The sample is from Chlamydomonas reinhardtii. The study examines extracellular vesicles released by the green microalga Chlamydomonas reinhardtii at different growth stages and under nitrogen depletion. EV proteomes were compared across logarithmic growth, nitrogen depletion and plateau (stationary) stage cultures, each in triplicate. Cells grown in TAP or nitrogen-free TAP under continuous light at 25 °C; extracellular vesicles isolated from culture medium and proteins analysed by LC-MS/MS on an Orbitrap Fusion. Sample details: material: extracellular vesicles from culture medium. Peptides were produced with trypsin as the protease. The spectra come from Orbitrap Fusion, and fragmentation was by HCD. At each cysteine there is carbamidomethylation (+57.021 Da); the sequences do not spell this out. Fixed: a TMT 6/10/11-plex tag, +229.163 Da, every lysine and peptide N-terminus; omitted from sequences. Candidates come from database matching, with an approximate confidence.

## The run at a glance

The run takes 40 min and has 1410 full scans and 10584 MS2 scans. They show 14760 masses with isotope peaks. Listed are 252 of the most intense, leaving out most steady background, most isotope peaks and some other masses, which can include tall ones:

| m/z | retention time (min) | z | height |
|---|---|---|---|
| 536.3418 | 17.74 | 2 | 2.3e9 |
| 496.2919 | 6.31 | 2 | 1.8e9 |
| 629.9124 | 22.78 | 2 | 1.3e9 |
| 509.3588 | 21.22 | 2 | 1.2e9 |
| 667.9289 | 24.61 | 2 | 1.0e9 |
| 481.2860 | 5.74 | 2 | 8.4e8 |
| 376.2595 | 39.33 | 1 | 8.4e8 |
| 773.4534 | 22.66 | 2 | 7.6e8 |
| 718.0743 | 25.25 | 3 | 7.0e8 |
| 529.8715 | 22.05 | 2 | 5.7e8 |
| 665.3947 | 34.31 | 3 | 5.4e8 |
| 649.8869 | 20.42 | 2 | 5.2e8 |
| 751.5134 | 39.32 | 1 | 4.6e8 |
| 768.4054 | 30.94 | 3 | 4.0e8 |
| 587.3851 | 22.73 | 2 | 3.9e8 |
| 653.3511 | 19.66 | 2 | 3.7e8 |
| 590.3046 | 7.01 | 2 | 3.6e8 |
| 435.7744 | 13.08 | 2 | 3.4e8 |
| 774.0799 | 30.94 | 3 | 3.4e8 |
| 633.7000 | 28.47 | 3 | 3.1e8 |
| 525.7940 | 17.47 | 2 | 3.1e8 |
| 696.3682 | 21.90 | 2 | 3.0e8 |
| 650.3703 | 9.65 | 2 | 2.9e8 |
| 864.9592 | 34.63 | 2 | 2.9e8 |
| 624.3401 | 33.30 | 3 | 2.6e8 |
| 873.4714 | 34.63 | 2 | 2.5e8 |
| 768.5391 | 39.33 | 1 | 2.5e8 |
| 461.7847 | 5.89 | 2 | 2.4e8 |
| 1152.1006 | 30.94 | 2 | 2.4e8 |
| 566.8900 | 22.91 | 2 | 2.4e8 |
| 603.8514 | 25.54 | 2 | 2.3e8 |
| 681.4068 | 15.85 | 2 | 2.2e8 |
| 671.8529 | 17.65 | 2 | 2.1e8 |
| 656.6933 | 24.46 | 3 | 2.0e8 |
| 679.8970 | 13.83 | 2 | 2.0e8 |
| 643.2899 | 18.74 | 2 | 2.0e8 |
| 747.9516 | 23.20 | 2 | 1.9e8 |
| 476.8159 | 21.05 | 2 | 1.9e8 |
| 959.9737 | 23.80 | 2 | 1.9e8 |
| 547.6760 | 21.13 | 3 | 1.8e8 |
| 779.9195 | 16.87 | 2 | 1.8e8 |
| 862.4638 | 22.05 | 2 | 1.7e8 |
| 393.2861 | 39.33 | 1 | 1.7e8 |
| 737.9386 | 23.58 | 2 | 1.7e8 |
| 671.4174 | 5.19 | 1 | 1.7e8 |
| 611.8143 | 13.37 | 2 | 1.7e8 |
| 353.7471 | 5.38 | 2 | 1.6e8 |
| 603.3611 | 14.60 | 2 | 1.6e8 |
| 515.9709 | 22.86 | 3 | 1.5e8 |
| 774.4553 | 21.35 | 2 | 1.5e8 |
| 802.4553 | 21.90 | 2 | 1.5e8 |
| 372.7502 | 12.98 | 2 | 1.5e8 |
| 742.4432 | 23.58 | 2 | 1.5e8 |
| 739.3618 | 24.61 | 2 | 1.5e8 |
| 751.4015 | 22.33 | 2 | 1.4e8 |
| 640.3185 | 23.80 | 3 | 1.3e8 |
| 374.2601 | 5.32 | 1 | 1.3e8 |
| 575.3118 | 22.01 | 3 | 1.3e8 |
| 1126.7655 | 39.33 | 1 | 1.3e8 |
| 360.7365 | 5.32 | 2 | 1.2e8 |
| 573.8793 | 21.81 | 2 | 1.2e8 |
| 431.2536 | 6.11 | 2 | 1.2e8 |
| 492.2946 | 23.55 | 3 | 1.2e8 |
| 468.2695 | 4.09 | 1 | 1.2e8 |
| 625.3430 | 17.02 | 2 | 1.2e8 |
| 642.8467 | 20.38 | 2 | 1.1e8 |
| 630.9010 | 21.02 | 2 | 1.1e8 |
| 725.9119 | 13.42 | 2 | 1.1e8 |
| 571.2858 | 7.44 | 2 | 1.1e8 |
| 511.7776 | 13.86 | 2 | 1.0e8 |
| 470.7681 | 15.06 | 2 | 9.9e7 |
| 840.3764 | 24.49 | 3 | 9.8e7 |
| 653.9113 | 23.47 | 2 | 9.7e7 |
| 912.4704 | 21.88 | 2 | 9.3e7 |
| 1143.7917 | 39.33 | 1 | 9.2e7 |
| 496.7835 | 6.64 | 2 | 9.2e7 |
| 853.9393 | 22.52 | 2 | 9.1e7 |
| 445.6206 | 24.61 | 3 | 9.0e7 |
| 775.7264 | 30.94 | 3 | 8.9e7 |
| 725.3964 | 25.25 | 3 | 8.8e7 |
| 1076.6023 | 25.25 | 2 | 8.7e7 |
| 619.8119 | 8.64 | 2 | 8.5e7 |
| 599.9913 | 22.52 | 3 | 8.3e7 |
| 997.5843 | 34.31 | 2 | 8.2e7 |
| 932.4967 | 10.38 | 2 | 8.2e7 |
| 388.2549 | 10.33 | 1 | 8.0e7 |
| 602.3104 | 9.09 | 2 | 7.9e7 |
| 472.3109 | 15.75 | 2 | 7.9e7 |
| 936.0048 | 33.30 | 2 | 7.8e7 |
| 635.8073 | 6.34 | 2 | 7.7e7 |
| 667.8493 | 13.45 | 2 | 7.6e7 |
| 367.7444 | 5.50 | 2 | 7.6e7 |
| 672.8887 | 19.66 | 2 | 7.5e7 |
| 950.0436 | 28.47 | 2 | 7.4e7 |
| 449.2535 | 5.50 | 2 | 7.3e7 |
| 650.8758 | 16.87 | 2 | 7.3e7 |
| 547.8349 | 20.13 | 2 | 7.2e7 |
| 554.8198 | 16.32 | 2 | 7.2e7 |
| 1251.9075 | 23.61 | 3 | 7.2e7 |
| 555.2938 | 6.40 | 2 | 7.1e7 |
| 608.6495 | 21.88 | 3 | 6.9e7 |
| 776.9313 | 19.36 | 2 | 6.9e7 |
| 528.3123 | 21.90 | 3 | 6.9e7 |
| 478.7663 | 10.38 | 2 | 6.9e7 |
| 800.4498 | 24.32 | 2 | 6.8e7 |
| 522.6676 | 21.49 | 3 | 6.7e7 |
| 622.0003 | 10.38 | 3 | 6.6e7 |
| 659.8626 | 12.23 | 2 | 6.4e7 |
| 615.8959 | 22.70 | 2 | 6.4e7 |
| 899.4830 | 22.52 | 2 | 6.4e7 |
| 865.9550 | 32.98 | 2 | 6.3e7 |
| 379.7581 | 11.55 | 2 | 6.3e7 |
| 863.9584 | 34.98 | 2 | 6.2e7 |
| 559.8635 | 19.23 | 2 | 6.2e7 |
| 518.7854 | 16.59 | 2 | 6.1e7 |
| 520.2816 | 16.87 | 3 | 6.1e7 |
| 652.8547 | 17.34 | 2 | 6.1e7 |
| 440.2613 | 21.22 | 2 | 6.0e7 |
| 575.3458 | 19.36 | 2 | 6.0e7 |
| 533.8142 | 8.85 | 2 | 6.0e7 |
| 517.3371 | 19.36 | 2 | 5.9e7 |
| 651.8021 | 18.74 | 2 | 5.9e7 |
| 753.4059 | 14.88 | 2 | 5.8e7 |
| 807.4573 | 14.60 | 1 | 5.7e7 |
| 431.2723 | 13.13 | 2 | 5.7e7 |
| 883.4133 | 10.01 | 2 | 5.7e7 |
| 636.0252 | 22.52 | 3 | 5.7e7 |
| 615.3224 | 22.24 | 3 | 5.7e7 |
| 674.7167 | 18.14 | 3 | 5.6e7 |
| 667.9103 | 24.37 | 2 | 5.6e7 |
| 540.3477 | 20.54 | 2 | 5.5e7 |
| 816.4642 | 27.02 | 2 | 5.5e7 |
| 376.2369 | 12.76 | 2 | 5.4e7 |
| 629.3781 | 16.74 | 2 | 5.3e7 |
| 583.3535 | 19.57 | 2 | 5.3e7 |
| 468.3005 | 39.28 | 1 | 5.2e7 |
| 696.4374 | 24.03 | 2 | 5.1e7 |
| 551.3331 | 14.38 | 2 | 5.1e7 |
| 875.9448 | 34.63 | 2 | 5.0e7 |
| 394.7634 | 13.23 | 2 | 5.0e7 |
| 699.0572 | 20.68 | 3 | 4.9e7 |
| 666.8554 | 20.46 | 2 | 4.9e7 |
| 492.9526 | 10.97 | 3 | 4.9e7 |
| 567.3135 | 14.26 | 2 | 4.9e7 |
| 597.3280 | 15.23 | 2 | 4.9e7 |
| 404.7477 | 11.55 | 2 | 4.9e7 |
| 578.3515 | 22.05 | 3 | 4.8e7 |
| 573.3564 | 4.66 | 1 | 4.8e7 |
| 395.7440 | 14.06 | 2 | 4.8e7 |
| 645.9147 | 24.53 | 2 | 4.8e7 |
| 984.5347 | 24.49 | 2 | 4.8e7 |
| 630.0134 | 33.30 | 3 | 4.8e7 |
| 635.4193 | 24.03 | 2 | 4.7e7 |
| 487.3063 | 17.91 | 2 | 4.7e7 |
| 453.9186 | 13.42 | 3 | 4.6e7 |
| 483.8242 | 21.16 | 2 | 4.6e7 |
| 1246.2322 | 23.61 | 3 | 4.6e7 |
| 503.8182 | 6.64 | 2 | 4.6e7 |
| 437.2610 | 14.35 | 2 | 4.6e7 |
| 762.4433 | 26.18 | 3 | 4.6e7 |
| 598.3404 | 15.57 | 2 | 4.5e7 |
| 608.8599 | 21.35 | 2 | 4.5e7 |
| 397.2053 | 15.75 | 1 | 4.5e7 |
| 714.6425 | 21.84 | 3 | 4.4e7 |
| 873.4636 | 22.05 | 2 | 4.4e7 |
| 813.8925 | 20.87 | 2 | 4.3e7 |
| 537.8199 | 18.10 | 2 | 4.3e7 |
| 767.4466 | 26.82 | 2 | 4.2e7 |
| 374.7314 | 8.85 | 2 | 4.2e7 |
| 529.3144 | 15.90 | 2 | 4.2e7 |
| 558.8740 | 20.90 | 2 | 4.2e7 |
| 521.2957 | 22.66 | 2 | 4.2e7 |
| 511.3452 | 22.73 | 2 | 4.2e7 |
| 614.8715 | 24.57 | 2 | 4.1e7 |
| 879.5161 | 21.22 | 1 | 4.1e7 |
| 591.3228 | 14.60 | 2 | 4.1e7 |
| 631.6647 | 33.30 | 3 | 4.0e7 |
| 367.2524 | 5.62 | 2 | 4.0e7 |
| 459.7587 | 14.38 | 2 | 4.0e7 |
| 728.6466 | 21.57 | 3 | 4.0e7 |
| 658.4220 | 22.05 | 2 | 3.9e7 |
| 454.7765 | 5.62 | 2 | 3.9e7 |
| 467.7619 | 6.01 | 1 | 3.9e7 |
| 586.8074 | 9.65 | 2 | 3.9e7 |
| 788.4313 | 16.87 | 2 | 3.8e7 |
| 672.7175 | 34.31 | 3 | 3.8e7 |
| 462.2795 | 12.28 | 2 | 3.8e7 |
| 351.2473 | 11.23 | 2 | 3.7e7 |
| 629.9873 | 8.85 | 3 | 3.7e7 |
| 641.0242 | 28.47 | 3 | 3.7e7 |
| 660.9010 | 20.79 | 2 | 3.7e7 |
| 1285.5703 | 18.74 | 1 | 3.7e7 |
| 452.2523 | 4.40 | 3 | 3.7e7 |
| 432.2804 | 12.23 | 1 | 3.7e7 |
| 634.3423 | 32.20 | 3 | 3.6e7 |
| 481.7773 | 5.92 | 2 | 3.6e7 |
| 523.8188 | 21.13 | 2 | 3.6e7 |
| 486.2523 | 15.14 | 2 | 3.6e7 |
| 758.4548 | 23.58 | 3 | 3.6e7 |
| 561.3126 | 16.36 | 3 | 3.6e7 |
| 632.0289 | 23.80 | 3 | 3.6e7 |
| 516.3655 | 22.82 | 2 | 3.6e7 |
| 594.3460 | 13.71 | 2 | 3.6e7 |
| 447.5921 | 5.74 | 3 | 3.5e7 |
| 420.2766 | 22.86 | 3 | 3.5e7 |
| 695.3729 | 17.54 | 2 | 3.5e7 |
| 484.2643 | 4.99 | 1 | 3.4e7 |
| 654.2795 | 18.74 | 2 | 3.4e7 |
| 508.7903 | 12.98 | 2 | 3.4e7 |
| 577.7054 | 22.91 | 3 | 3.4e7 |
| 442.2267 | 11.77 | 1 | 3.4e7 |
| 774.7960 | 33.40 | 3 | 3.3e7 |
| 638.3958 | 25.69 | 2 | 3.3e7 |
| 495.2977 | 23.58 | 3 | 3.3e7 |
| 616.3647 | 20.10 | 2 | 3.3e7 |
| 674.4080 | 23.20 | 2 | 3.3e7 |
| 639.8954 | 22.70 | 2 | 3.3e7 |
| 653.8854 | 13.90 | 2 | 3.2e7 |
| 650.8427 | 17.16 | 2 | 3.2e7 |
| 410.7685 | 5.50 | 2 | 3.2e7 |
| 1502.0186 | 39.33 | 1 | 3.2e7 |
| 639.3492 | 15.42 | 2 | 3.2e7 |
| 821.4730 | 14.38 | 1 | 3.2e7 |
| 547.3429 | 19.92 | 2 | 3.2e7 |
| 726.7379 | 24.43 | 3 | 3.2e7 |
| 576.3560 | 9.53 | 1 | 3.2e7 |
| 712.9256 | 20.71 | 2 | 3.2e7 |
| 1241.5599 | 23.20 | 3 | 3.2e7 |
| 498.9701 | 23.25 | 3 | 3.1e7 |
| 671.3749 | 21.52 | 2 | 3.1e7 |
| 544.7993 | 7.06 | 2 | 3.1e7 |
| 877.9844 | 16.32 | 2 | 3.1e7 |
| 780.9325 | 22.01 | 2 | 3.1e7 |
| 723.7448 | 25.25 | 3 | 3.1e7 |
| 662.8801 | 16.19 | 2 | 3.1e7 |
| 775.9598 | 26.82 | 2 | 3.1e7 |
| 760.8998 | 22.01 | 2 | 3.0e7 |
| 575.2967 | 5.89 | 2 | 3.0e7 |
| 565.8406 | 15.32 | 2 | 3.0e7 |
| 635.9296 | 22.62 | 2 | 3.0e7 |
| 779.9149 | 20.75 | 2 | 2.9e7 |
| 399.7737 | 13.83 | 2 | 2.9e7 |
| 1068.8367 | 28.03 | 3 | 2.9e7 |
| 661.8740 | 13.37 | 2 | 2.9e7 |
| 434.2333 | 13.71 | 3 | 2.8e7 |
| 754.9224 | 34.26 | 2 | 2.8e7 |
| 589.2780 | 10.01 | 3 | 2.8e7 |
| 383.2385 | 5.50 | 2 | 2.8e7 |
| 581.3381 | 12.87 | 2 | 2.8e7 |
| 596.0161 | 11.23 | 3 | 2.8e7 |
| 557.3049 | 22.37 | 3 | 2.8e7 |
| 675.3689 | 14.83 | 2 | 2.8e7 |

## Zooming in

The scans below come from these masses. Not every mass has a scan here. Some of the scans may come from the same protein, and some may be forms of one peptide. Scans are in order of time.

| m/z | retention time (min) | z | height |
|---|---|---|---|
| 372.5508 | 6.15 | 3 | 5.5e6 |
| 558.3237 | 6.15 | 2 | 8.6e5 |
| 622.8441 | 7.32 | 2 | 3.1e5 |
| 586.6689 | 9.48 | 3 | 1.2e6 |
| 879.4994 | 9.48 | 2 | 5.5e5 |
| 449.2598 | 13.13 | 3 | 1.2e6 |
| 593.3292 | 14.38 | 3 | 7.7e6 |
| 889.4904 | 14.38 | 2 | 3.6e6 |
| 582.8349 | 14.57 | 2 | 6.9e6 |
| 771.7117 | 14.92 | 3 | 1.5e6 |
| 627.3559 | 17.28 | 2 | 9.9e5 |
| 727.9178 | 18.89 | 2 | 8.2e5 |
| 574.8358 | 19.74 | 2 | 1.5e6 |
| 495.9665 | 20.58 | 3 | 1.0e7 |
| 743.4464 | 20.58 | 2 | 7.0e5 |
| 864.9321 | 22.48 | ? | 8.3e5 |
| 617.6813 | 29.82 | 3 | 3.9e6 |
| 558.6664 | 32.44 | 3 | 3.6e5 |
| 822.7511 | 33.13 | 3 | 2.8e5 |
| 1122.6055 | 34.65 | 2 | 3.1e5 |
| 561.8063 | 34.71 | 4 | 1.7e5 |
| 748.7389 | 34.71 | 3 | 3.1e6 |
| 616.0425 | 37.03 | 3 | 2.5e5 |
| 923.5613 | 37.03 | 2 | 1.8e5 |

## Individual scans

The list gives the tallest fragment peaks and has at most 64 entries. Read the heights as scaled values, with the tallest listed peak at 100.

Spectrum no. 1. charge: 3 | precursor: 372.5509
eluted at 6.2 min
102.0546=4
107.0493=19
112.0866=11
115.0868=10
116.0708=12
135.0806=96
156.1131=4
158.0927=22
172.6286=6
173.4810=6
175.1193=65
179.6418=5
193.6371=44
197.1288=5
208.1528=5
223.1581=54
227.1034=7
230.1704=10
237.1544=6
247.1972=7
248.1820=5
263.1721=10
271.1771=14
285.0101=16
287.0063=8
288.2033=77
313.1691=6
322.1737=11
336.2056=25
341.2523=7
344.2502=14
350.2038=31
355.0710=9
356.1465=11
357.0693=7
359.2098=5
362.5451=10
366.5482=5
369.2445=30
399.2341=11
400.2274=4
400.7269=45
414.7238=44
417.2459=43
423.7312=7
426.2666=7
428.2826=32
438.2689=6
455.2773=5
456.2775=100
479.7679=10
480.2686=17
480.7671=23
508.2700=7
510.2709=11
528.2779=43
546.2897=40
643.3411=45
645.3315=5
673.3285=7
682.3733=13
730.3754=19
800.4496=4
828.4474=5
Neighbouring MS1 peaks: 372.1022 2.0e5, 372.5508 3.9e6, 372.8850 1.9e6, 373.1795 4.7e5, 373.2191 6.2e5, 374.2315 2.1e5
Candidates, best first:
- RSPEELR (prob. 99%)
Annotation: imm. E at 102.0546; imm. R-NH3 at 112.0866; y_1-NH3 at 158.0927; y_1 at 175.1193; b_1++ at 193.6371; PE internal at 227.1034; intact tag at 230.1704; b_2++ at 237.1544; y_2-NH3 at 271.1771; y_2 at 288.2033; y_5-H2O++ at 313.1691; y_5++ at 322.1737; b_4++ at 350.2038; PEE internal at 356.1465; precursor-H2O+++ at 366.5482; y_3-H2O at 399.2341; b_5++ at 414.7238; y_3 at 417.2459; b_2-NH3 at 456.2775; y_4-H2O at 528.2779; y_4 at 546.2897; y_5 at 643.3411; b_4-NH3 at 682.3733; y_6 at 730.3754; a_5 at 800.4496; b_5 at 828.4474

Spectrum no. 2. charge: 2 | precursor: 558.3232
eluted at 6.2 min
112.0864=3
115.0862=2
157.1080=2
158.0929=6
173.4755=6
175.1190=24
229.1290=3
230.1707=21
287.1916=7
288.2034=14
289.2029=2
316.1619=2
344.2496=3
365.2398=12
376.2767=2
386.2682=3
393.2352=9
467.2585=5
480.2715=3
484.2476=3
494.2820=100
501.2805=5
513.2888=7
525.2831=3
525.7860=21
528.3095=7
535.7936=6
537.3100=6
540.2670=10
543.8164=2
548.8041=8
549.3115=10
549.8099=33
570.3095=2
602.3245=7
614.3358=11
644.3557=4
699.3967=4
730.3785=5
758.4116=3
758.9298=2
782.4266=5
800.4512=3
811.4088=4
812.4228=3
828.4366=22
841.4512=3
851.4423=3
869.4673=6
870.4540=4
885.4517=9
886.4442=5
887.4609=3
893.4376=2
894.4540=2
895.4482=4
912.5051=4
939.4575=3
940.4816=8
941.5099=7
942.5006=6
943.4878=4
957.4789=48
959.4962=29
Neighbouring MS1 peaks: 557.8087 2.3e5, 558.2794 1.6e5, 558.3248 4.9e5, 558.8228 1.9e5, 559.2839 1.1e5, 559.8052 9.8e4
Same neutral mass as scan 1, in a different charge state and at about the same time. The peaks in common include scan 1's b_5, y_1, y_2 and y_6.
Candidates, best first:
- RSPEELR (prob. 90%)
Annotation: imm. R-NH3 at 112.0864; y_1-H2O at 157.1080; y_1-NH3 at 158.0929; y_1 at 175.1190; intact tag at 230.1707; y_2 at 288.2034; b_1 at 386.2682; precursor-H2O++ at 549.3115; precursor-NH3++ at 549.8099; b_4 at 699.3967; y_6 at 730.3785; b_5-NH3 at 811.4088; b_5 at 828.4366; b_6 at 941.5099

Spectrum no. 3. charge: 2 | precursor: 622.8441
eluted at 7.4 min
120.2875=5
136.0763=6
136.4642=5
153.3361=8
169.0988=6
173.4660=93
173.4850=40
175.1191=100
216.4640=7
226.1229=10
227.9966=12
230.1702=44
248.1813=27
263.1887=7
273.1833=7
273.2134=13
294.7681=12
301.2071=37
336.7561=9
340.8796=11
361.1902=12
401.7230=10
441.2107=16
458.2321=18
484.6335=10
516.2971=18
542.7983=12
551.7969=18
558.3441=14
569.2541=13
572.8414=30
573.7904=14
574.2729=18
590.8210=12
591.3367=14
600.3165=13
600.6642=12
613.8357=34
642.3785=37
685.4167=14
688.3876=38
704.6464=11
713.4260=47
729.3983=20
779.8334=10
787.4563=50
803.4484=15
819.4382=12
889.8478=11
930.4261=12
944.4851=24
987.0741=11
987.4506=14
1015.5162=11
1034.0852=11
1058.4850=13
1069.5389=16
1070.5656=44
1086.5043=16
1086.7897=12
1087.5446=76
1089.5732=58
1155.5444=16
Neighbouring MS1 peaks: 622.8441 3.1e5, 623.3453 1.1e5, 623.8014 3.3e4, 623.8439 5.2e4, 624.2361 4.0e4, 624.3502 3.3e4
Candidates, best first:
- ASQATVPADR (prob. 65%)
Annotation: y_1 at 175.1191; intact tag at 230.1702; a_1 at 273.2134; b_1 at 301.2071; y_3 at 361.1902; y_4-NH3 at 441.2107; y_4 at 458.2321; b_3 at 516.2971; precursor-H2O++ at 613.8357; b_5 at 688.3876; y_7 at 729.3983; b_6 at 787.4563; y_9 at 944.4851; b_9 at 1070.5656

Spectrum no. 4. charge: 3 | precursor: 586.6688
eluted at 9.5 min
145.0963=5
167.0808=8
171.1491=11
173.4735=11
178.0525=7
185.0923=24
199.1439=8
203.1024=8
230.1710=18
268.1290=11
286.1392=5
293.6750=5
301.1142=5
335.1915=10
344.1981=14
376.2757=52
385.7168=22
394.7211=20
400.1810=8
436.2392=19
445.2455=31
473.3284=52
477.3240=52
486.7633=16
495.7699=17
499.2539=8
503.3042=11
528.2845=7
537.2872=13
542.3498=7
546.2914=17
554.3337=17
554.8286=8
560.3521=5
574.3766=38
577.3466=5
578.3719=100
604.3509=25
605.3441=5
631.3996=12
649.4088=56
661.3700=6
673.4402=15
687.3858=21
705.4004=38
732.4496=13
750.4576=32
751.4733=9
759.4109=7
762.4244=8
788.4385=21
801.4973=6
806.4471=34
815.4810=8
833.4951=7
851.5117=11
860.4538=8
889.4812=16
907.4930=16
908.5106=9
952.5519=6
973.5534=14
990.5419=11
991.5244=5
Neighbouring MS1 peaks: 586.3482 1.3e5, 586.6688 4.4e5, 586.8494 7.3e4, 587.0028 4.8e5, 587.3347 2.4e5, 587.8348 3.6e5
Candidates, best first:
- ATTTTTTTTATTK (prob. 99%)
Annotation: TT-H2O internal at 185.0923; TT internal at 203.1024; intact tag at 230.1710; y_1 at 376.2757; y_2 at 477.3240; b_3 at 503.3042; y_3 at 578.3719; b_4 at 604.3509; y_4-H2O at 631.3996; y_4 at 649.4088; b_5-H2O at 687.3858; b_5 at 705.4004; y_5-H2O at 732.4496; y_5 at 750.4576; b_6-H2O at 788.4385; b_6 at 806.4471; y_6-H2O at 833.4951; y_6 at 851.5117; b_7-H2O at 889.4812; b_7 at 907.4930; y_7 at 952.5519

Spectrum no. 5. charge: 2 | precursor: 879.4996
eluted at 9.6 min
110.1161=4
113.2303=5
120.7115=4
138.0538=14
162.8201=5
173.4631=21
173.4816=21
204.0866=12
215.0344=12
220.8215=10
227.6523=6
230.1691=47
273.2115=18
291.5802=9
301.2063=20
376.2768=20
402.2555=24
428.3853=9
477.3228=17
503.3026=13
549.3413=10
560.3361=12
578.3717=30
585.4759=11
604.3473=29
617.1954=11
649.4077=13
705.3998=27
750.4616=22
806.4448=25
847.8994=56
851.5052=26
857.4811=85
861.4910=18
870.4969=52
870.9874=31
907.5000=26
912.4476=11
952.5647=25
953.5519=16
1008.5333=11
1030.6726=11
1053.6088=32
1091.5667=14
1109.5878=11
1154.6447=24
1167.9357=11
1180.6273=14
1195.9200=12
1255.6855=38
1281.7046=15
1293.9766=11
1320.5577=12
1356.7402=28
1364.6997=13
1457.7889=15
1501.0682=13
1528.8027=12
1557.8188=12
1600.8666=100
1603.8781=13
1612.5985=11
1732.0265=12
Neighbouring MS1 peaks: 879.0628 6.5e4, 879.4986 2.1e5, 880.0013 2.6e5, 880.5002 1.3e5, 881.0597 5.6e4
Same neutral mass as scan 4, in a different charge state and at about the same time. Shared peaks include that scan's b_6, b_7, y_1, y_2, y_3, y_4, y_5 and y_6.
Candidates, best first:
- ATTTTTTTTATTK (prob. 99%)
Annotation: intact tag at 230.1691; a_1 at 273.2115; b_1 at 301.2063; y_1 at 376.2768; b_2 at 402.2555; y_2 at 477.3228; b_3 at 503.3026; y_3 at 578.3717; b_4 at 604.3473; y_4 at 649.4077; b_5 at 705.3998; y_5 at 750.4616; b_6 at 806.4448; y_6 at 851.5052; precursor-H2O++ at 870.4969; precursor-NH3++ at 870.9874; b_7 at 907.5000; b_8 at 1008.5333; y_8 at 1053.6088; b_9-H2O at 1091.5667; b_9 at 1109.5878; y_9 at 1154.6447; b_10 at 1180.6273; y_10 at 1255.6855; y_11 at 1356.7402; b_12-H2O at 1364.6997; y_12 at 1457.7889

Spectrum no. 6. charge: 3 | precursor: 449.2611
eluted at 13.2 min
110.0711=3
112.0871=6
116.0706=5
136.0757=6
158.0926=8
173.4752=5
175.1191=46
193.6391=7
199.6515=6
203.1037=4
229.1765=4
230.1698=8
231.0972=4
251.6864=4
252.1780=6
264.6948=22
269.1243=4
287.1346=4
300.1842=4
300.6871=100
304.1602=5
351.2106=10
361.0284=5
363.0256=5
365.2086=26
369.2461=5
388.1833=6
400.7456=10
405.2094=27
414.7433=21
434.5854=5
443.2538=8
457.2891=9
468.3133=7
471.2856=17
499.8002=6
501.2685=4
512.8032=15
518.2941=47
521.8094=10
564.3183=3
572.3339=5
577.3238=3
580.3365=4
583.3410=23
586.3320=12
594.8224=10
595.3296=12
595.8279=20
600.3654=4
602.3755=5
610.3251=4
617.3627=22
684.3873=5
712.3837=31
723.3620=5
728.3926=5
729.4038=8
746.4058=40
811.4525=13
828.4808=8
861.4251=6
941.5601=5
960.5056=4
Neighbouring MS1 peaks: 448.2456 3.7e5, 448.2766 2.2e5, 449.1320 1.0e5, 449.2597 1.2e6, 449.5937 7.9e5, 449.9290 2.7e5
Candidates, best first:
- RVDEVLTER (prob. 99%)
Annotation: imm. R-NH3 at 112.0871; y_1-NH3 at 158.0926; y_1 at 175.1191; b_1++ at 193.6391; TE-CO internal at 203.1037; intact tag at 230.1698; TE internal at 231.0972; y_2-NH3 at 287.1346; b_3++ at 300.6871; y_2 at 304.1602; b_4++ at 365.2086; y_3-NH3 at 388.1833; y_3 at 405.2094; b_5++ at 414.7433; precursor-H2O+++ at 443.2538; b_2-NH3 at 468.3133; b_6++ at 471.2856; y_4-NH3 at 501.2685; b_7-H2O++ at 512.8032; y_4 at 518.2941; b_7++ at 521.8094; b_8-H2O++ at 577.3238; b_3-NH3 at 583.3410; b_8++ at 586.3320; b_3 at 600.3654; y_5 at 617.3627; b_4-NH3 at 712.3837; y_6-H2O at 728.3926; b_4 at 729.4038; y_6 at 746.4058; b_5-NH3 at 811.4525; b_5 at 828.4808; y_7 at 861.4251; b_6 at 941.5601; y_8 at 960.5056

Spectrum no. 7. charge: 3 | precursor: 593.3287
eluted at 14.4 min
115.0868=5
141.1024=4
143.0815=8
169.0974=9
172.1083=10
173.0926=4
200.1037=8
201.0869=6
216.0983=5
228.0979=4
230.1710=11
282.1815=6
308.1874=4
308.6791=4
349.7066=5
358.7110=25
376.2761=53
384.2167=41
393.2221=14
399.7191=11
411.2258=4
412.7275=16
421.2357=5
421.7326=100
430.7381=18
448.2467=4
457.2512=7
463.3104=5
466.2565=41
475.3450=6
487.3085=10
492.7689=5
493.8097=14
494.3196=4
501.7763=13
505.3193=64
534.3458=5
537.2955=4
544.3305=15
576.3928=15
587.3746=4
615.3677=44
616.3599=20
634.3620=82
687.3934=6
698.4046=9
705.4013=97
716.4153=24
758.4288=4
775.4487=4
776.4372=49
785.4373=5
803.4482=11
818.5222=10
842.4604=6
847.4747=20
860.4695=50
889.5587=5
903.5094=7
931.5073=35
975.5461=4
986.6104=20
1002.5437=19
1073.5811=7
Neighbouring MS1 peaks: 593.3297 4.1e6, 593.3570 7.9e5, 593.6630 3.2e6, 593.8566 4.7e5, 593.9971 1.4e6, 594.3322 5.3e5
Candidates, best first:
- SLGGATSGAAAAEEK (prob. 99%)
Annotation: AA-CO internal at 115.0868; AA internal at 143.0815; AT internal at 173.0926; GAA internal at 200.1037; AE internal at 201.0869; SGA internal at 216.0983; intact tag at 230.1710; y_3-H2O++ at 308.6791; y_1 at 376.2761; b_3 at 487.3085; y_2 at 505.3193; b_4 at 544.3305; a_5 at 587.3746; b_5 at 615.3677; y_3 at 634.3620; y_4-H2O at 687.3934; b_6-H2O at 698.4046; y_4 at 705.4013; b_6 at 716.4153; y_5-H2O at 758.4288; a_7 at 775.4487; y_5 at 776.4372; b_7-H2O at 785.4373; b_7 at 803.4482; b_8-H2O at 842.4604; y_6 at 847.4747; b_8 at 860.4695; a_9 at 903.5094; b_9 at 931.5073; b_10 at 1002.5437; b_11 at 1073.5811

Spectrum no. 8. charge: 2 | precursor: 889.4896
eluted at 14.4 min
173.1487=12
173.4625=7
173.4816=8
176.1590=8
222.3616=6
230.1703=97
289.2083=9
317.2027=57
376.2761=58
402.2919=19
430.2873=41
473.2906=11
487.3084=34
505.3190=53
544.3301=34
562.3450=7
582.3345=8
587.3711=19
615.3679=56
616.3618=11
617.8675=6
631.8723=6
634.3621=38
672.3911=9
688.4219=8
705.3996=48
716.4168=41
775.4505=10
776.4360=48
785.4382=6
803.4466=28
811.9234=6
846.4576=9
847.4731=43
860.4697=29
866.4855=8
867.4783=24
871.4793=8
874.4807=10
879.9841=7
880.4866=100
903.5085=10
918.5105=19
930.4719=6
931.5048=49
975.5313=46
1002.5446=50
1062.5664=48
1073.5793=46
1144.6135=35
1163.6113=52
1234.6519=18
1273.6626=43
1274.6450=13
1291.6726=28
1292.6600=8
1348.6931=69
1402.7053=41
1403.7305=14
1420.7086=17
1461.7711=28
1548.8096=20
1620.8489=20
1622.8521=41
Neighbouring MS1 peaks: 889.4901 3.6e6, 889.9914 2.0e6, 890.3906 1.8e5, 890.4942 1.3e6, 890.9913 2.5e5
The same neutral mass as scan 7, in a different charge state and at about the same time. Recurring here: that scan's b_10, b_11, y_1, y_2, y_3, y_4, y_5 and y_6.
Candidates, best first:
- SLGGATSGAAAAEEK (prob. 99%)
Annotation: intact tag at 230.1703; a_1 at 289.2083; b_1 at 317.2027; y_1 at 376.2761; a_2 at 402.2919; b_2 at 430.2873; b_3 at 487.3084; y_2 at 505.3190; b_4 at 544.3301; a_5 at 587.3711; b_5 at 615.3679; y_3 at 634.3621; a_6 at 688.4219; y_4 at 705.3996; b_6 at 716.4168; a_7 at 775.4505; y_5 at 776.4360; b_7-H2O at 785.4382; b_7 at 803.4466; y_6 at 847.4731; b_8 at 860.4697; precursor-H2O++ at 880.4866; a_9 at 903.5085; y_7 at 918.5105; b_9 at 931.5048; y_8 at 975.5313; b_10 at 1002.5446; y_9 at 1062.5664; b_11 at 1073.5793; b_12 at 1144.6135; y_10 at 1163.6113; y_11 at 1234.6519; b_13 at 1273.6626; y_12-NH3 at 1274.6450; y_12 at 1291.6726; y_13 at 1348.6931; b_14 at 1402.7053; y_14 at 1461.7711

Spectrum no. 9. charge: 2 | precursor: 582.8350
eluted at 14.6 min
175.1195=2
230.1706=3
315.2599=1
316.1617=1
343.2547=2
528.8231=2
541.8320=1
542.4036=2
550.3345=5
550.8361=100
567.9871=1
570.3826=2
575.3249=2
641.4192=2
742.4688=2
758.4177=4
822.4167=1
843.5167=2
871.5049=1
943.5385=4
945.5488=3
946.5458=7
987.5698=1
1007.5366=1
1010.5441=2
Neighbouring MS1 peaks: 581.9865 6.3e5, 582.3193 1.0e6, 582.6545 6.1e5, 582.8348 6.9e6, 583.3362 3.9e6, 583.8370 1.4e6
Candidates, best first:
- LGGIATTM[+15.9949]R (prob. 90%)
Annotation: y_1 at 175.1195; intact tag at 230.1706; a_1 at 315.2599; b_1 at 343.2547; precursor-CH4SO++ at 550.8361; b_4 at 570.3826; b_5 at 641.4192; b_6 at 742.4688; y_8-CH4SO at 758.4177; y_8 at 822.4167; b_7 at 843.5167

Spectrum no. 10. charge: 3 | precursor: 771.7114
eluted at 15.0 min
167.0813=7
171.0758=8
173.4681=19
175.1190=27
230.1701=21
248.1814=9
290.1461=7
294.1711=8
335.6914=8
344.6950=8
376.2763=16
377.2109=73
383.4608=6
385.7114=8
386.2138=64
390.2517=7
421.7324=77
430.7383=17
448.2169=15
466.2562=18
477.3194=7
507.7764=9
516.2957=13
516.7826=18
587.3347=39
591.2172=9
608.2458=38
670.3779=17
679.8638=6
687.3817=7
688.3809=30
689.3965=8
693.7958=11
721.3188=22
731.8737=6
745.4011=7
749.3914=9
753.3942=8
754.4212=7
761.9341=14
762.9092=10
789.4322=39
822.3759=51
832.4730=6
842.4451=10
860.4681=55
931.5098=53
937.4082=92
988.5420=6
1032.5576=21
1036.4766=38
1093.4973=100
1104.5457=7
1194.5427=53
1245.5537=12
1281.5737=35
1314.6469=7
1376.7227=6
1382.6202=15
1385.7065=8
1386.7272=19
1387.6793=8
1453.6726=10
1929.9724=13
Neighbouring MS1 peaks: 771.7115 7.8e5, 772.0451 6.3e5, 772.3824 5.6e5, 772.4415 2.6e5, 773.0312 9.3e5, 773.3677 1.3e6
Candidates, best first:
- TGAGATTAATSTGVDTICASDR (prob. 99%)
Annotation: y_1 at 175.1190; intact tag at 230.1701; y_2 at 290.1461; y_4 at 448.2169; b_4 at 516.2957; b_5 at 587.3347; y_5-NH3 at 591.2172; y_5 at 608.2458; b_6-H2O at 670.3779; b_6 at 688.3809; b_7 at 789.4322; y_7 at 822.3759; a_8 at 832.4730; b_8 at 860.4681; b_9 at 931.5098; y_8 at 937.4082; b_10 at 1032.5576; y_9 at 1036.4766; y_10 at 1093.4973; y_11 at 1194.5427; y_12 at 1281.5737; b_14 at 1376.7227; y_13 at 1382.6202; y_14 at 1453.6726

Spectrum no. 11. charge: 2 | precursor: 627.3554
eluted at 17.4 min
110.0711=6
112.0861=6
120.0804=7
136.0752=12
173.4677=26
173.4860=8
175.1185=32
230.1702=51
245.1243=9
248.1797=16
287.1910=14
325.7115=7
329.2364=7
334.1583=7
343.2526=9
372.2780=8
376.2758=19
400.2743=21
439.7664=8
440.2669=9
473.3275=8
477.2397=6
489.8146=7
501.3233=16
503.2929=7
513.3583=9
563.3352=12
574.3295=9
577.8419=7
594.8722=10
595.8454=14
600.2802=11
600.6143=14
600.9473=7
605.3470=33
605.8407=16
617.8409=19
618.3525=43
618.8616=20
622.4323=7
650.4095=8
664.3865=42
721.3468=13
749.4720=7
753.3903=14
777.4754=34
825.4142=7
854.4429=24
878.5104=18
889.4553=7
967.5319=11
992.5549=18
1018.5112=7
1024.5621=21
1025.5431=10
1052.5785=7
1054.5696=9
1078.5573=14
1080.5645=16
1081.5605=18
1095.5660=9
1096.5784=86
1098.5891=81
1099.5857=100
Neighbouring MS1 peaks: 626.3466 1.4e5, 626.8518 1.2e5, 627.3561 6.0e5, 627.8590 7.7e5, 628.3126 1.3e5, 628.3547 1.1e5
Candidates, best first:
- GITYLTNSR (prob. 99%)
Annotation: imm. R-NH3 at 112.0861; imm. Y at 136.0752; y_1 at 175.1185; intact tag at 230.1702; y_2-NH3 at 245.1243; b_1 at 287.1910; a_2 at 372.2780; b_2 at 400.2743; a_3 at 473.3275; y_4 at 477.2397; b_3 at 501.3233; precursor-H2O++ at 618.3525; b_4 at 664.3865; a_5 at 749.4720; y_6 at 753.3903; b_5 at 777.4754; y_7 at 854.4429; b_6 at 878.5104; y_8 at 967.5319; b_7 at 992.5549

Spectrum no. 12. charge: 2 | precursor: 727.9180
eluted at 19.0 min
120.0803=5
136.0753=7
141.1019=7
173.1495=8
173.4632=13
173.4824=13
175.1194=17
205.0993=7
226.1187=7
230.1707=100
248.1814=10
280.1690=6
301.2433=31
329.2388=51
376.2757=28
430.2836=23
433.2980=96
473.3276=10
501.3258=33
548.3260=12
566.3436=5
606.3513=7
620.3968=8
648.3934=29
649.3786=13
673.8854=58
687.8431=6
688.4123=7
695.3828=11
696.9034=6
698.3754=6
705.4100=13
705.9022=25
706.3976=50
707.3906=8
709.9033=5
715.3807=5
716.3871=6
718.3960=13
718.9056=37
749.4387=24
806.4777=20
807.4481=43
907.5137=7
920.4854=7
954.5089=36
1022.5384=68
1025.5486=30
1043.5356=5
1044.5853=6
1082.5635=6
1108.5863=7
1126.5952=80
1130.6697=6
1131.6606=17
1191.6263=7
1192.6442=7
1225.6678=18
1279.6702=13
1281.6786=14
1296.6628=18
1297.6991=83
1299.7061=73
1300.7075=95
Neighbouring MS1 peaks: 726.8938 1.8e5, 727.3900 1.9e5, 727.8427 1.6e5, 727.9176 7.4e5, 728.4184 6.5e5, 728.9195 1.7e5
Candidates, best first:
- VTAFTGTDGK (prob. 99%)
Annotation: imm. F at 120.0803; intact tag at 230.1707; a_1 at 301.2433; b_1 at 329.2388; y_1 at 376.2757; b_2 at 430.2836; y_2 at 433.2980; a_3 at 473.3276; b_3 at 501.3258; y_3 at 548.3260; a_4 at 620.3968; b_4 at 648.3934; y_4 at 649.3786; y_5 at 706.3976; precursor-H2O++ at 718.9056; b_5 at 749.4387; y_6 at 807.4481; b_7 at 907.5137; y_7 at 954.5089; b_8 at 1022.5384; y_8 at 1025.5486; y_9-H2O at 1108.5863; y_9 at 1126.5952

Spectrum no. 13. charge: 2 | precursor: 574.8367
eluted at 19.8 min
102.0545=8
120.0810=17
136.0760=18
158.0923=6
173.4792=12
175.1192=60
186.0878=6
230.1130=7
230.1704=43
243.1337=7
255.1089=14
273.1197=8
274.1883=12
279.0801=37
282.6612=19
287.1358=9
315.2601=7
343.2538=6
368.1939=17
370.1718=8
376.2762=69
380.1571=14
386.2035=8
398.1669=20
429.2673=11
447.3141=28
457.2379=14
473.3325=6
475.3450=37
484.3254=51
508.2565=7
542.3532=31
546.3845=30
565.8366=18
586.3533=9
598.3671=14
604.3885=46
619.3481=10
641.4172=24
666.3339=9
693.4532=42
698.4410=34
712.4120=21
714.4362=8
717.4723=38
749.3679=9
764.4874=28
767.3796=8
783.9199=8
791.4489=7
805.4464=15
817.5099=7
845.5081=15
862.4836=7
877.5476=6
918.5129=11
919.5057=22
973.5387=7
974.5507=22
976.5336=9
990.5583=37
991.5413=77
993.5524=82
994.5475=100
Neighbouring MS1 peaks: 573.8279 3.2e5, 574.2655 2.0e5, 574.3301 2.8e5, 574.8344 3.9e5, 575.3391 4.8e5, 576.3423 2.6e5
Candidates, best first:
- GAALVGFER (prob. 99%)
Annotation: imm. E at 102.0545; imm. F at 120.0810; y_1-NH3 at 158.0923; y_1 at 175.1192; intact tag at 230.1704; y_2-NH3 at 287.1358; b_3 at 429.2673; y_4 at 508.2565; b_4 at 542.3532; precursor-H2O++ at 565.8366; b_5 at 641.4172; b_6 at 698.4410; y_7 at 791.4489; a_7 at 817.5099; b_7 at 845.5081; y_8 at 862.4836; b_8 at 974.5507

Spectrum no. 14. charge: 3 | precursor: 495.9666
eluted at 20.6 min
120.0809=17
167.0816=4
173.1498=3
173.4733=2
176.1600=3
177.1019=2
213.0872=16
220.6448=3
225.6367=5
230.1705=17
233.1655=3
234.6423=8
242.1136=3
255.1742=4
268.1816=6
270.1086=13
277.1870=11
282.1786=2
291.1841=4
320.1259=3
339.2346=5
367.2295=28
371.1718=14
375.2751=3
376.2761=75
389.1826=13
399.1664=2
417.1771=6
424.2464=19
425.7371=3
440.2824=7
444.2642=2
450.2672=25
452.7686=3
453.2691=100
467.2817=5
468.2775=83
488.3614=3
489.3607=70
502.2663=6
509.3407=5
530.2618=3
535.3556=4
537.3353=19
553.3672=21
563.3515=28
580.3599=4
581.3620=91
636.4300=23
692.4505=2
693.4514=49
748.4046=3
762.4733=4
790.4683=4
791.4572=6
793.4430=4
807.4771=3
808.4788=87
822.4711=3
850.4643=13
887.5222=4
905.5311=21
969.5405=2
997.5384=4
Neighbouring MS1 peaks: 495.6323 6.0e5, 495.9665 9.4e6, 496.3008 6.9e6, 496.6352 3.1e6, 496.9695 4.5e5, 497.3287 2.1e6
Candidates, best first:
- HTLPN[+0.9840]GFLK (prob. 99%)
Annotation: imm. F at 120.0809; PN[+0.9840] internal at 213.0872; b_2-H2O++ at 225.6367; intact tag at 230.1705; b_2++ at 234.6423; PN[+0.9840]G internal at 270.1086; b_3-H2O++ at 282.1786; b_3++ at 291.1841; N[+0.9840]GF internal at 320.1259; a_1 at 339.2346; b_1 at 367.2295; y_1 at 376.2761; PN[+0.9840]GF internal at 417.1771; b_6++ at 425.7371; a_2 at 440.2824; b_2-H2O at 450.2672; y_6++ at 453.2691; b_2 at 468.2775; y_2 at 489.3607; PN[+0.9840]GFL internal at 530.2618; a_3 at 553.3672; b_3-H2O at 563.3515; b_3 at 581.3620; y_3 at 636.4300; y_4 at 693.4514; y_5-NH3 at 791.4572; b_5 at 793.4430; y_5 at 808.4788; a_6 at 822.4711; b_6 at 850.4643; y_6 at 905.5311; a_7 at 969.5405; b_7 at 997.5384

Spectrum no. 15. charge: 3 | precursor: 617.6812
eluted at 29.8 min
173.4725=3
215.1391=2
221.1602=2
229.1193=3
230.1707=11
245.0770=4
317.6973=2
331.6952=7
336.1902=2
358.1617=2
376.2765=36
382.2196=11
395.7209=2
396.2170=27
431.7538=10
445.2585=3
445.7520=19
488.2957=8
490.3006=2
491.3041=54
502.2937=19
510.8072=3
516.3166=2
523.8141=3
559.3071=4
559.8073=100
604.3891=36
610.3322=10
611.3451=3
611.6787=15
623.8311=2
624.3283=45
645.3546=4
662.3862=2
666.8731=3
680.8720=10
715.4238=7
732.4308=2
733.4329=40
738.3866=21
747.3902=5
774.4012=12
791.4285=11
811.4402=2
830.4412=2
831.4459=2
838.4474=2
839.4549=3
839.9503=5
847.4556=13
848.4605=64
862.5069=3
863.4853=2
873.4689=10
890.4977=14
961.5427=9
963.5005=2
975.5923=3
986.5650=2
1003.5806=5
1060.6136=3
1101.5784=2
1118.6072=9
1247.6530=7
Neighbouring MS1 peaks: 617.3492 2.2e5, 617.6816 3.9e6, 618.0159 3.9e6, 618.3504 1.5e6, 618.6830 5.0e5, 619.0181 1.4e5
Candidates, best first:
- RFEEVLDELDK (prob. 99%)
Annotation: EV internal at 229.1193; intact tag at 230.1707; DE internal at 245.0770; b_3++ at 331.6952; EEV internal at 358.1617; y_1 at 376.2765; b_4++ at 396.2170; b_5++ at 445.7520; y_2 at 491.3041; b_6++ at 502.2937; b_2-NH3 at 516.3166; b_7++ at 559.8073; y_3 at 604.3891; precursor-H2O+++ at 611.6787; b_8++ at 624.3283; b_3-NH3 at 645.3546; b_3 at 662.3862; b_9++ at 680.8720; y_4-H2O at 715.4238; y_4 at 733.4329; b_10++ at 738.3866; b_4-NH3 at 774.4012; b_4 at 791.4285; y_5-H2O at 830.4412; y_5-H2O iso1 at 831.4459; y_5 at 848.4605; a_5 at 862.5069; b_5-NH3 at 873.4689; b_5 at 890.4977; y_6 at 961.5427; a_6 at 975.5923; b_6 at 1003.5806; y_7 at 1060.6136; b_7-NH3 at 1101.5784; b_7 at 1118.6072; b_8 at 1247.6530

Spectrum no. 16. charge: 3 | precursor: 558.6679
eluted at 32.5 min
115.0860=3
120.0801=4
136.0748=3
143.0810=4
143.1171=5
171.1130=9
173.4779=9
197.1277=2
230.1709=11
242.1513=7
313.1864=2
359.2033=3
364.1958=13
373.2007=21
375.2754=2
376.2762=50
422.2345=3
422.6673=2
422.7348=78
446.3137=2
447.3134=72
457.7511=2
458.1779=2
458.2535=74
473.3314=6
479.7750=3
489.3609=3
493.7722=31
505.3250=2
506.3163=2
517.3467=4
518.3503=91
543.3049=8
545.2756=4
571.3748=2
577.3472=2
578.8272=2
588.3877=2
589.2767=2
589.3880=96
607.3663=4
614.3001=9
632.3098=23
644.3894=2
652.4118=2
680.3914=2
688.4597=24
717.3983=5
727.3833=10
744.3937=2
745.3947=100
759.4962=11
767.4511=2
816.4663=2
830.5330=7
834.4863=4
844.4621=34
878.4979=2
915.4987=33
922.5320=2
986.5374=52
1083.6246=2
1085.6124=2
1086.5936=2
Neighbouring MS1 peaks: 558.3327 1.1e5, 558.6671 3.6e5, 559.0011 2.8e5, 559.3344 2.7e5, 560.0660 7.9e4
Candidates, best first:
- DAESLVAAVAAAK (prob. 99%)
Annotation: AA-CO internal at 115.0860; AA internal at 143.0810; VA-CO internal at 143.1171; VA internal at 171.1130; intact tag at 230.1709; VAA internal at 242.1513; AAVA internal at 313.1864; y_1 at 376.2762; y_2 at 447.3134; y_3 at 518.3503; b_3 at 545.2756; y_4-H2O at 571.3748; y_4 at 589.3880; b_4-H2O at 614.3001; b_4 at 632.3098; y_5 at 688.4597; a_5 at 717.3983; b_5-H2O at 727.3833; b_5 at 745.3947; y_6 at 759.4962; a_6 at 816.4663; y_7 at 830.5330; b_6 at 844.4621; b_7 at 915.4987; b_8 at 986.5374; b_9 at 1085.6124

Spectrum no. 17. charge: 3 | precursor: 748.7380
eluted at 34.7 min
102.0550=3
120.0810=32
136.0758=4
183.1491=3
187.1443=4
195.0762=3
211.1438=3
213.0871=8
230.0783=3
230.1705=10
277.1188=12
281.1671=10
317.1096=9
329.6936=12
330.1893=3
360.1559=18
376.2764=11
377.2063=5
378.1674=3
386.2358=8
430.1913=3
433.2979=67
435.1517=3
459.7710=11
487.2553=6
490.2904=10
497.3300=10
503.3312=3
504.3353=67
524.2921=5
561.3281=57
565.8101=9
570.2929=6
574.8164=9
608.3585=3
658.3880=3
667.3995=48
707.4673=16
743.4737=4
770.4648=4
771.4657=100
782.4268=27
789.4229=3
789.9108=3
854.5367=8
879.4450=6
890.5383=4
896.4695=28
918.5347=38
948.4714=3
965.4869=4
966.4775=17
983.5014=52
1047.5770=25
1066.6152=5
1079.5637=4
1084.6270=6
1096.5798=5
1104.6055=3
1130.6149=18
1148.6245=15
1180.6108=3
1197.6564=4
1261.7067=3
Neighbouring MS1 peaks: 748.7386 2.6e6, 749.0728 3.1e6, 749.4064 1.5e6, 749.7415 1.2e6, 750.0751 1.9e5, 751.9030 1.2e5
Candidates, best first:
- M[+15.9949]IAPLFETLSNDYAGK (prob. 99%)
Annotation: imm. E at 102.0550; imm. F at 120.0810; imm. Y at 136.0758; PL-CO internal at 183.1491; PL internal at 211.1438; ND internal at 230.0783; intact tag at 230.1705; FE internal at 277.1188; SND internal at 317.1096; FET-H2O internal at 360.1559; y_1 at 376.2764; b_1 at 377.2063; FET internal at 378.1674; LSND internal at 430.1913; y_2 at 433.2979; PLFE internal at 487.2553; b_2 at 490.2904; b_3-CH4SO at 497.3300; y_3 at 504.3353; b_3 at 561.3281; y_4 at 667.3995; b_5-CH4SO at 707.4673; a_5 at 743.4737; b_5 at 771.4657; y_5 at 782.4268; b_6-CH4SO at 854.5367; y_6-NH3 at 879.4450; a_6 at 890.5383; y_6 at 896.4695; b_6 at 918.5347; y_7-H2O at 965.4869; y_7-NH3 at 966.4775; y_7 at 983.5014; b_7 at 1047.5770; y_8-NH3 at 1079.5637; b_8-CH4SO at 1084.6270; y_8 at 1096.5798; b_8-H2O at 1130.6149; b_8 at 1148.6245; y_9-NH3 at 1180.6108; b_9 at 1261.7067

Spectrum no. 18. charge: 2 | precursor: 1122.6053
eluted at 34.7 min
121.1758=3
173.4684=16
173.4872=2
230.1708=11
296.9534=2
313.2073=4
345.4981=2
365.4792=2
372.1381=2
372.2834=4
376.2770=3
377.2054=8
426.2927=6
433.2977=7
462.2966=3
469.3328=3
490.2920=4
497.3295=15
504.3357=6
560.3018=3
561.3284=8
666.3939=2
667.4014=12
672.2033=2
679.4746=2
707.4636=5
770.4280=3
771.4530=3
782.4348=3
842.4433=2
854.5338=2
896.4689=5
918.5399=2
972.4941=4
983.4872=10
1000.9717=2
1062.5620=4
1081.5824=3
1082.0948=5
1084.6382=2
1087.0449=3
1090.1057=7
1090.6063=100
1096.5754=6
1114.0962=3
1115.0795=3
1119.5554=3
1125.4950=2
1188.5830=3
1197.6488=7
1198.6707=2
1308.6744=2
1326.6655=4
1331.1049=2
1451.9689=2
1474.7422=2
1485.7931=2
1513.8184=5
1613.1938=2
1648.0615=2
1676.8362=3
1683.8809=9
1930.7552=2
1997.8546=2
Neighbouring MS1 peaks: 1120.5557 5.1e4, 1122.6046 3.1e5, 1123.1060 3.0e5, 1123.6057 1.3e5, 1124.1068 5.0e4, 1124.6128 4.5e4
Same neutral mass as scan 17, at another charge and at about the same time. The peaks in common include that scan's y_1, y_2, y_3, y_4, y_5, y_6, y_7 and y_8.
Candidates, best first:
- M[+15.9949]IAPLFETLSNDYAGK (prob. 99%)
Annotation: intact tag at 230.1708; y_1 at 376.2770; b_1 at 377.2054; b_2-CH4SO at 426.2927; y_2 at 433.2977; a_2 at 462.2966; b_2 at 490.2920; b_3-CH4SO at 497.3295; y_3 at 504.3357; b_3 at 561.3284; y_4 at 667.4014; b_5-CH4SO at 707.4636; b_5 at 771.4530; y_5 at 782.4348; y_13++ at 842.4433; b_6-CH4SO at 854.5338; y_6 at 896.4689; b_6 at 918.5399; y_7 at 983.4872; precursor-CH4SO++ at 1090.6063; y_8 at 1096.5754; precursor-NH3++ at 1114.0962; y_9 at 1197.6488; y_10-H2O at 1308.6744; y_10 at 1326.6655; b_12-CH4SO at 1513.8184; y_13 at 1683.8809

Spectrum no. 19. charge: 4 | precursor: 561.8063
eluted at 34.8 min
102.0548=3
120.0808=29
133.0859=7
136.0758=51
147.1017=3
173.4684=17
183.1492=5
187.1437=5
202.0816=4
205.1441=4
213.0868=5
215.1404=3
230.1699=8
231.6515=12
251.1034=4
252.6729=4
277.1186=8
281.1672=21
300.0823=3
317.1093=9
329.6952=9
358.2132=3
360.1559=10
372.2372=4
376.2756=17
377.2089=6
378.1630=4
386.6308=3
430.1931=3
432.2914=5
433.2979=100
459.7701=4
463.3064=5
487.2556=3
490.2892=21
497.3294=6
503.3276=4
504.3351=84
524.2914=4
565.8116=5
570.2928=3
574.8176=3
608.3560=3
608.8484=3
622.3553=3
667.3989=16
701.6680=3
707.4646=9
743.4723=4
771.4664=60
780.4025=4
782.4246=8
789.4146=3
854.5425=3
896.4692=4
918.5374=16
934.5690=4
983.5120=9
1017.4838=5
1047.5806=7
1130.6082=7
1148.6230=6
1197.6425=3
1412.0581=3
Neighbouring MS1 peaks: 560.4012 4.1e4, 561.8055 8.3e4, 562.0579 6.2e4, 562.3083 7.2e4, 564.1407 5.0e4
Same neutral mass as scan 18, in a different charge state and at about the same time. The peaks in common include scan 18's b_6, y_1, y_2, y_3, y_4, y_5, y_6 and y_9.
Candidates, best first:
- M[+15.9949]IAPLFETLSNDYAGK (prob. 99%)
Annotation: imm. E at 102.0548; imm. F at 120.0808; imm. Y at 136.0758; TL-CO internal at 187.1437; SN internal at 202.0816; TL internal at 215.1404; intact tag at 230.1699; y_3++ at 252.6729; FE internal at 277.1186; SND internal at 317.1093; PLF internal at 358.2132; y_1 at 376.2756; b_1 at 377.2089; LSND internal at 430.1931; y_2 at 433.2979; PLFE internal at 487.2556; b_2 at 490.2892; b_3-CH4SO at 497.3294; y_3 at 504.3351; y_4 at 667.3989; b_5-CH4SO at 707.4646; a_5 at 743.4723; b_5 at 771.4664; y_5 at 782.4246; y_6 at 896.4692; b_6 at 918.5374; y_7 at 983.5120; b_7 at 1047.5806; b_8-H2O at 1130.6082; b_8 at 1148.6230; y_9 at 1197.6425

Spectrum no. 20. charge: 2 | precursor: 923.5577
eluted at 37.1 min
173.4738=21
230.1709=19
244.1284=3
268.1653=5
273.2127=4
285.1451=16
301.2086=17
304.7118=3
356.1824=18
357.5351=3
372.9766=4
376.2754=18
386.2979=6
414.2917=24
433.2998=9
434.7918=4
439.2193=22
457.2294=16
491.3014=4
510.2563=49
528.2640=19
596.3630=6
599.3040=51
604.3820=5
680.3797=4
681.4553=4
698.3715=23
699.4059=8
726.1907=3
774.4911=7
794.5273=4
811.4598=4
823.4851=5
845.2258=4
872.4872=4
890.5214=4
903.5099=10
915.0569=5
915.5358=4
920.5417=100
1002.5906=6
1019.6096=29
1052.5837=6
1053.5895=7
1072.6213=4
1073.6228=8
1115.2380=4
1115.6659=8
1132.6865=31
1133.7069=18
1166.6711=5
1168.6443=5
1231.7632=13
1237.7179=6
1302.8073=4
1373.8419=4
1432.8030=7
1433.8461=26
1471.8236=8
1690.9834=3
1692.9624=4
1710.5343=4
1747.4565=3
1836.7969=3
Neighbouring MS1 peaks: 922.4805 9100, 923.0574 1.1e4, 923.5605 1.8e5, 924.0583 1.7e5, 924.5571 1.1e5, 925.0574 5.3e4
Candidates, best first:
- ALPVALYDAVLDK (prob. 99%)
Annotation: intact tag at 230.1709; a_1 at 273.2127; b_1 at 301.2086; y_1 at 376.2754; a_2 at 386.2979; b_2 at 414.2917; y_2 at 491.3014; y_3 at 604.3820; b_5 at 681.4553; y_5 at 774.4911; b_6 at 794.5273; y_6-NH3 at 872.4872; precursor-NH3++ at 915.0569; y_7 at 1052.5837; y_7 iso1 at 1053.5895; b_8 at 1072.6213; y_11 at 1432.8030

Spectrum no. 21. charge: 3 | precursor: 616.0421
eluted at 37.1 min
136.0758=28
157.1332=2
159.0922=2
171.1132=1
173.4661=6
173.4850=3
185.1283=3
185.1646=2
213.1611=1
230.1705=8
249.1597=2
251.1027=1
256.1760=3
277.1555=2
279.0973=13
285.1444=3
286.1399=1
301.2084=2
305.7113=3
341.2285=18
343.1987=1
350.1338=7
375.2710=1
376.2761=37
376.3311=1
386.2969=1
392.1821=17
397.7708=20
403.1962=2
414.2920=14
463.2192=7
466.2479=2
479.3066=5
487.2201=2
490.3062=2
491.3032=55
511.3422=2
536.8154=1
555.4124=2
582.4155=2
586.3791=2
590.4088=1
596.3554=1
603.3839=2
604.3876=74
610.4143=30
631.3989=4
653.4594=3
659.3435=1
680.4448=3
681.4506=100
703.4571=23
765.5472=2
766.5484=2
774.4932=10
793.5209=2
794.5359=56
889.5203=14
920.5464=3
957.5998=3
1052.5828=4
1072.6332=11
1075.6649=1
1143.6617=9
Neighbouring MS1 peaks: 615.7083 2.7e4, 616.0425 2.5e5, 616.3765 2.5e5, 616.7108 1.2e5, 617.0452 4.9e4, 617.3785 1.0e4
The same neutral mass as scan 20, at another charge and at about the same time. The peaks in common include that scan's b_5, b_6, b_8, y_1, y_2, y_3, y_5 and y_7.
Candidates, best first:
- ALPVALYDAVLDK (prob. 99%)
Annotation: imm. Y at 136.0758; AL-CO internal at 157.1332; VA internal at 171.1132; AL internal at 185.1283; VL-CO internal at 185.1646; VL internal at 213.1611; intact tag at 230.1705; LY-CO internal at 249.1597; YD-CO internal at 251.1027; LY internal at 277.1555; YD internal at 279.0973; DAV internal at 286.1399; b_1 at 301.2084; YDA internal at 350.1338; y_1 at 376.2761; a_2 at 386.2969; LYD internal at 392.1821; b_2 at 414.2920; ALYD internal at 463.2192; y_2 at 491.3032; b_3 at 511.3422; a_4 at 582.4155; y_3-H2O at 586.3791; y_3 at 604.3876; b_4 at 610.4143; a_5 at 653.4594; PVALYD internal at 659.3435; b_5 at 681.4506; y_4 at 703.4571; y_5 at 774.4932; b_6 at 794.5359; y_6 at 889.5203; b_7 at 957.5998; y_7 at 1052.5828; b_8 at 1072.6332; b_9 at 1143.6617

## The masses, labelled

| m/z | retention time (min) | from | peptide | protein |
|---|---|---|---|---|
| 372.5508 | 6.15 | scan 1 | RSPEELR | IFT74 |
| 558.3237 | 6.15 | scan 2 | RSPEELR | IFT74 |
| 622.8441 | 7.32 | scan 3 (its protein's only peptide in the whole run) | ASQATVPADR (uncertain) | Uncharacterized protein (A0A2K3E840), if the peptide is right (rests on one peptide) |
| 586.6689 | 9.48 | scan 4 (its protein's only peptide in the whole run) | ATTTTTTTTATTK | Uncharacterized protein (A0A2K3DL49) (rests on one peptide) |
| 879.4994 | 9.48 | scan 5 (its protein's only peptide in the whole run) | ATTTTTTTTATTK | Uncharacterized protein (A0A2K3DL49) (rests on one peptide) |
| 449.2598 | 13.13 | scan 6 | RVDEVLTER | IFT74 |
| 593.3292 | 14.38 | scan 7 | SLGGATSGAAAAEEK | IFT74 |
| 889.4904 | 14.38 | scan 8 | SLGGATSGAAAAEEK | IFT74 |
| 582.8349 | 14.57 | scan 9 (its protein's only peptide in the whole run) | LGGIATTM[+15.9949]R | Fungal lipase-type domain-containing protein (A0A2K3CRD1) (rests on one peptide) |
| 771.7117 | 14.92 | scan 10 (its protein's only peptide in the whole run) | TGAGATTAATSTGVDTICASDR | Pherophorin domain-containing protein (A0A2K3CXE4) (rests on one peptide) |
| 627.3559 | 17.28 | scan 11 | GITYLTNSR | monodehydroascorbate reductase (NADH) (A0A2K3CPN0) |
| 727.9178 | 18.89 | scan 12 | VTAFTGTDGK | monodehydroascorbate reductase (NADH) (A0A2K3CPN0) |
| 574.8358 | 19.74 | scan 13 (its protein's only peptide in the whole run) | GAALVGFER | Ysc84 actin-binding domain-containing protein (A8IYW5) (rests on one peptide) |
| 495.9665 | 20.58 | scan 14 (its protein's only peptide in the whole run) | HTLPN[+0.9840]GFLK | Uncharacterized protein (A8J2G4) (rests on one peptide) |
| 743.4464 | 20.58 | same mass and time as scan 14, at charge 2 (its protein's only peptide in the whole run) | HTLPN[+0.9840]GFLK | Uncharacterized protein (A8J2G4) (rests on one peptide) |
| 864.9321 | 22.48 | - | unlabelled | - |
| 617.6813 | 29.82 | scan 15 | RFEEVLDELDK | IFT74 |
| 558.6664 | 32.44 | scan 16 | DAESLVAAVAAAK | monodehydroascorbate reductase (NADH) (A0A2K3CPN0) |
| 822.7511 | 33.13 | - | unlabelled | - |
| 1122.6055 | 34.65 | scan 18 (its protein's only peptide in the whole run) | M[+15.9949]IAPLFETLSNDYAGK | TRXH (rests on one peptide) |
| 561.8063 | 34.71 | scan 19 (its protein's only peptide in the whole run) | M[+15.9949]IAPLFETLSNDYAGK | TRXH (rests on one peptide) |
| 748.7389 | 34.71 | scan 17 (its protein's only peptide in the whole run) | M[+15.9949]IAPLFETLSNDYAGK | TRXH (rests on one peptide) |
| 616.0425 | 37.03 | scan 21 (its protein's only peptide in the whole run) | ALPVALYDAVLDK | Protein kinase domain-containing protein (A0A2K3CPN7) (rests on one peptide) |
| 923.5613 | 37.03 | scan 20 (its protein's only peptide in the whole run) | ALPVALYDAVLDK | Protein kinase domain-containing protein (A0A2K3CPN7) (rests on one peptide) |

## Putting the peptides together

- Scans 1, 2, 6, 7, 8 and 15: 4 peptides of Intraflagellar transport protein 74 (IFT74, Q6RCE1). These scans cover residues 228-236, 288-298, 342-348 and 385-399 of its 641 residues.
- Scans 11, 12 and 16: 3 peptides of monodehydroascorbate reductase (NADH) (CHLRE_17g712100v5, A0A2K3CPN0). These scans cover residues 83-91, 148-160 and 230-239 of its 445 residues.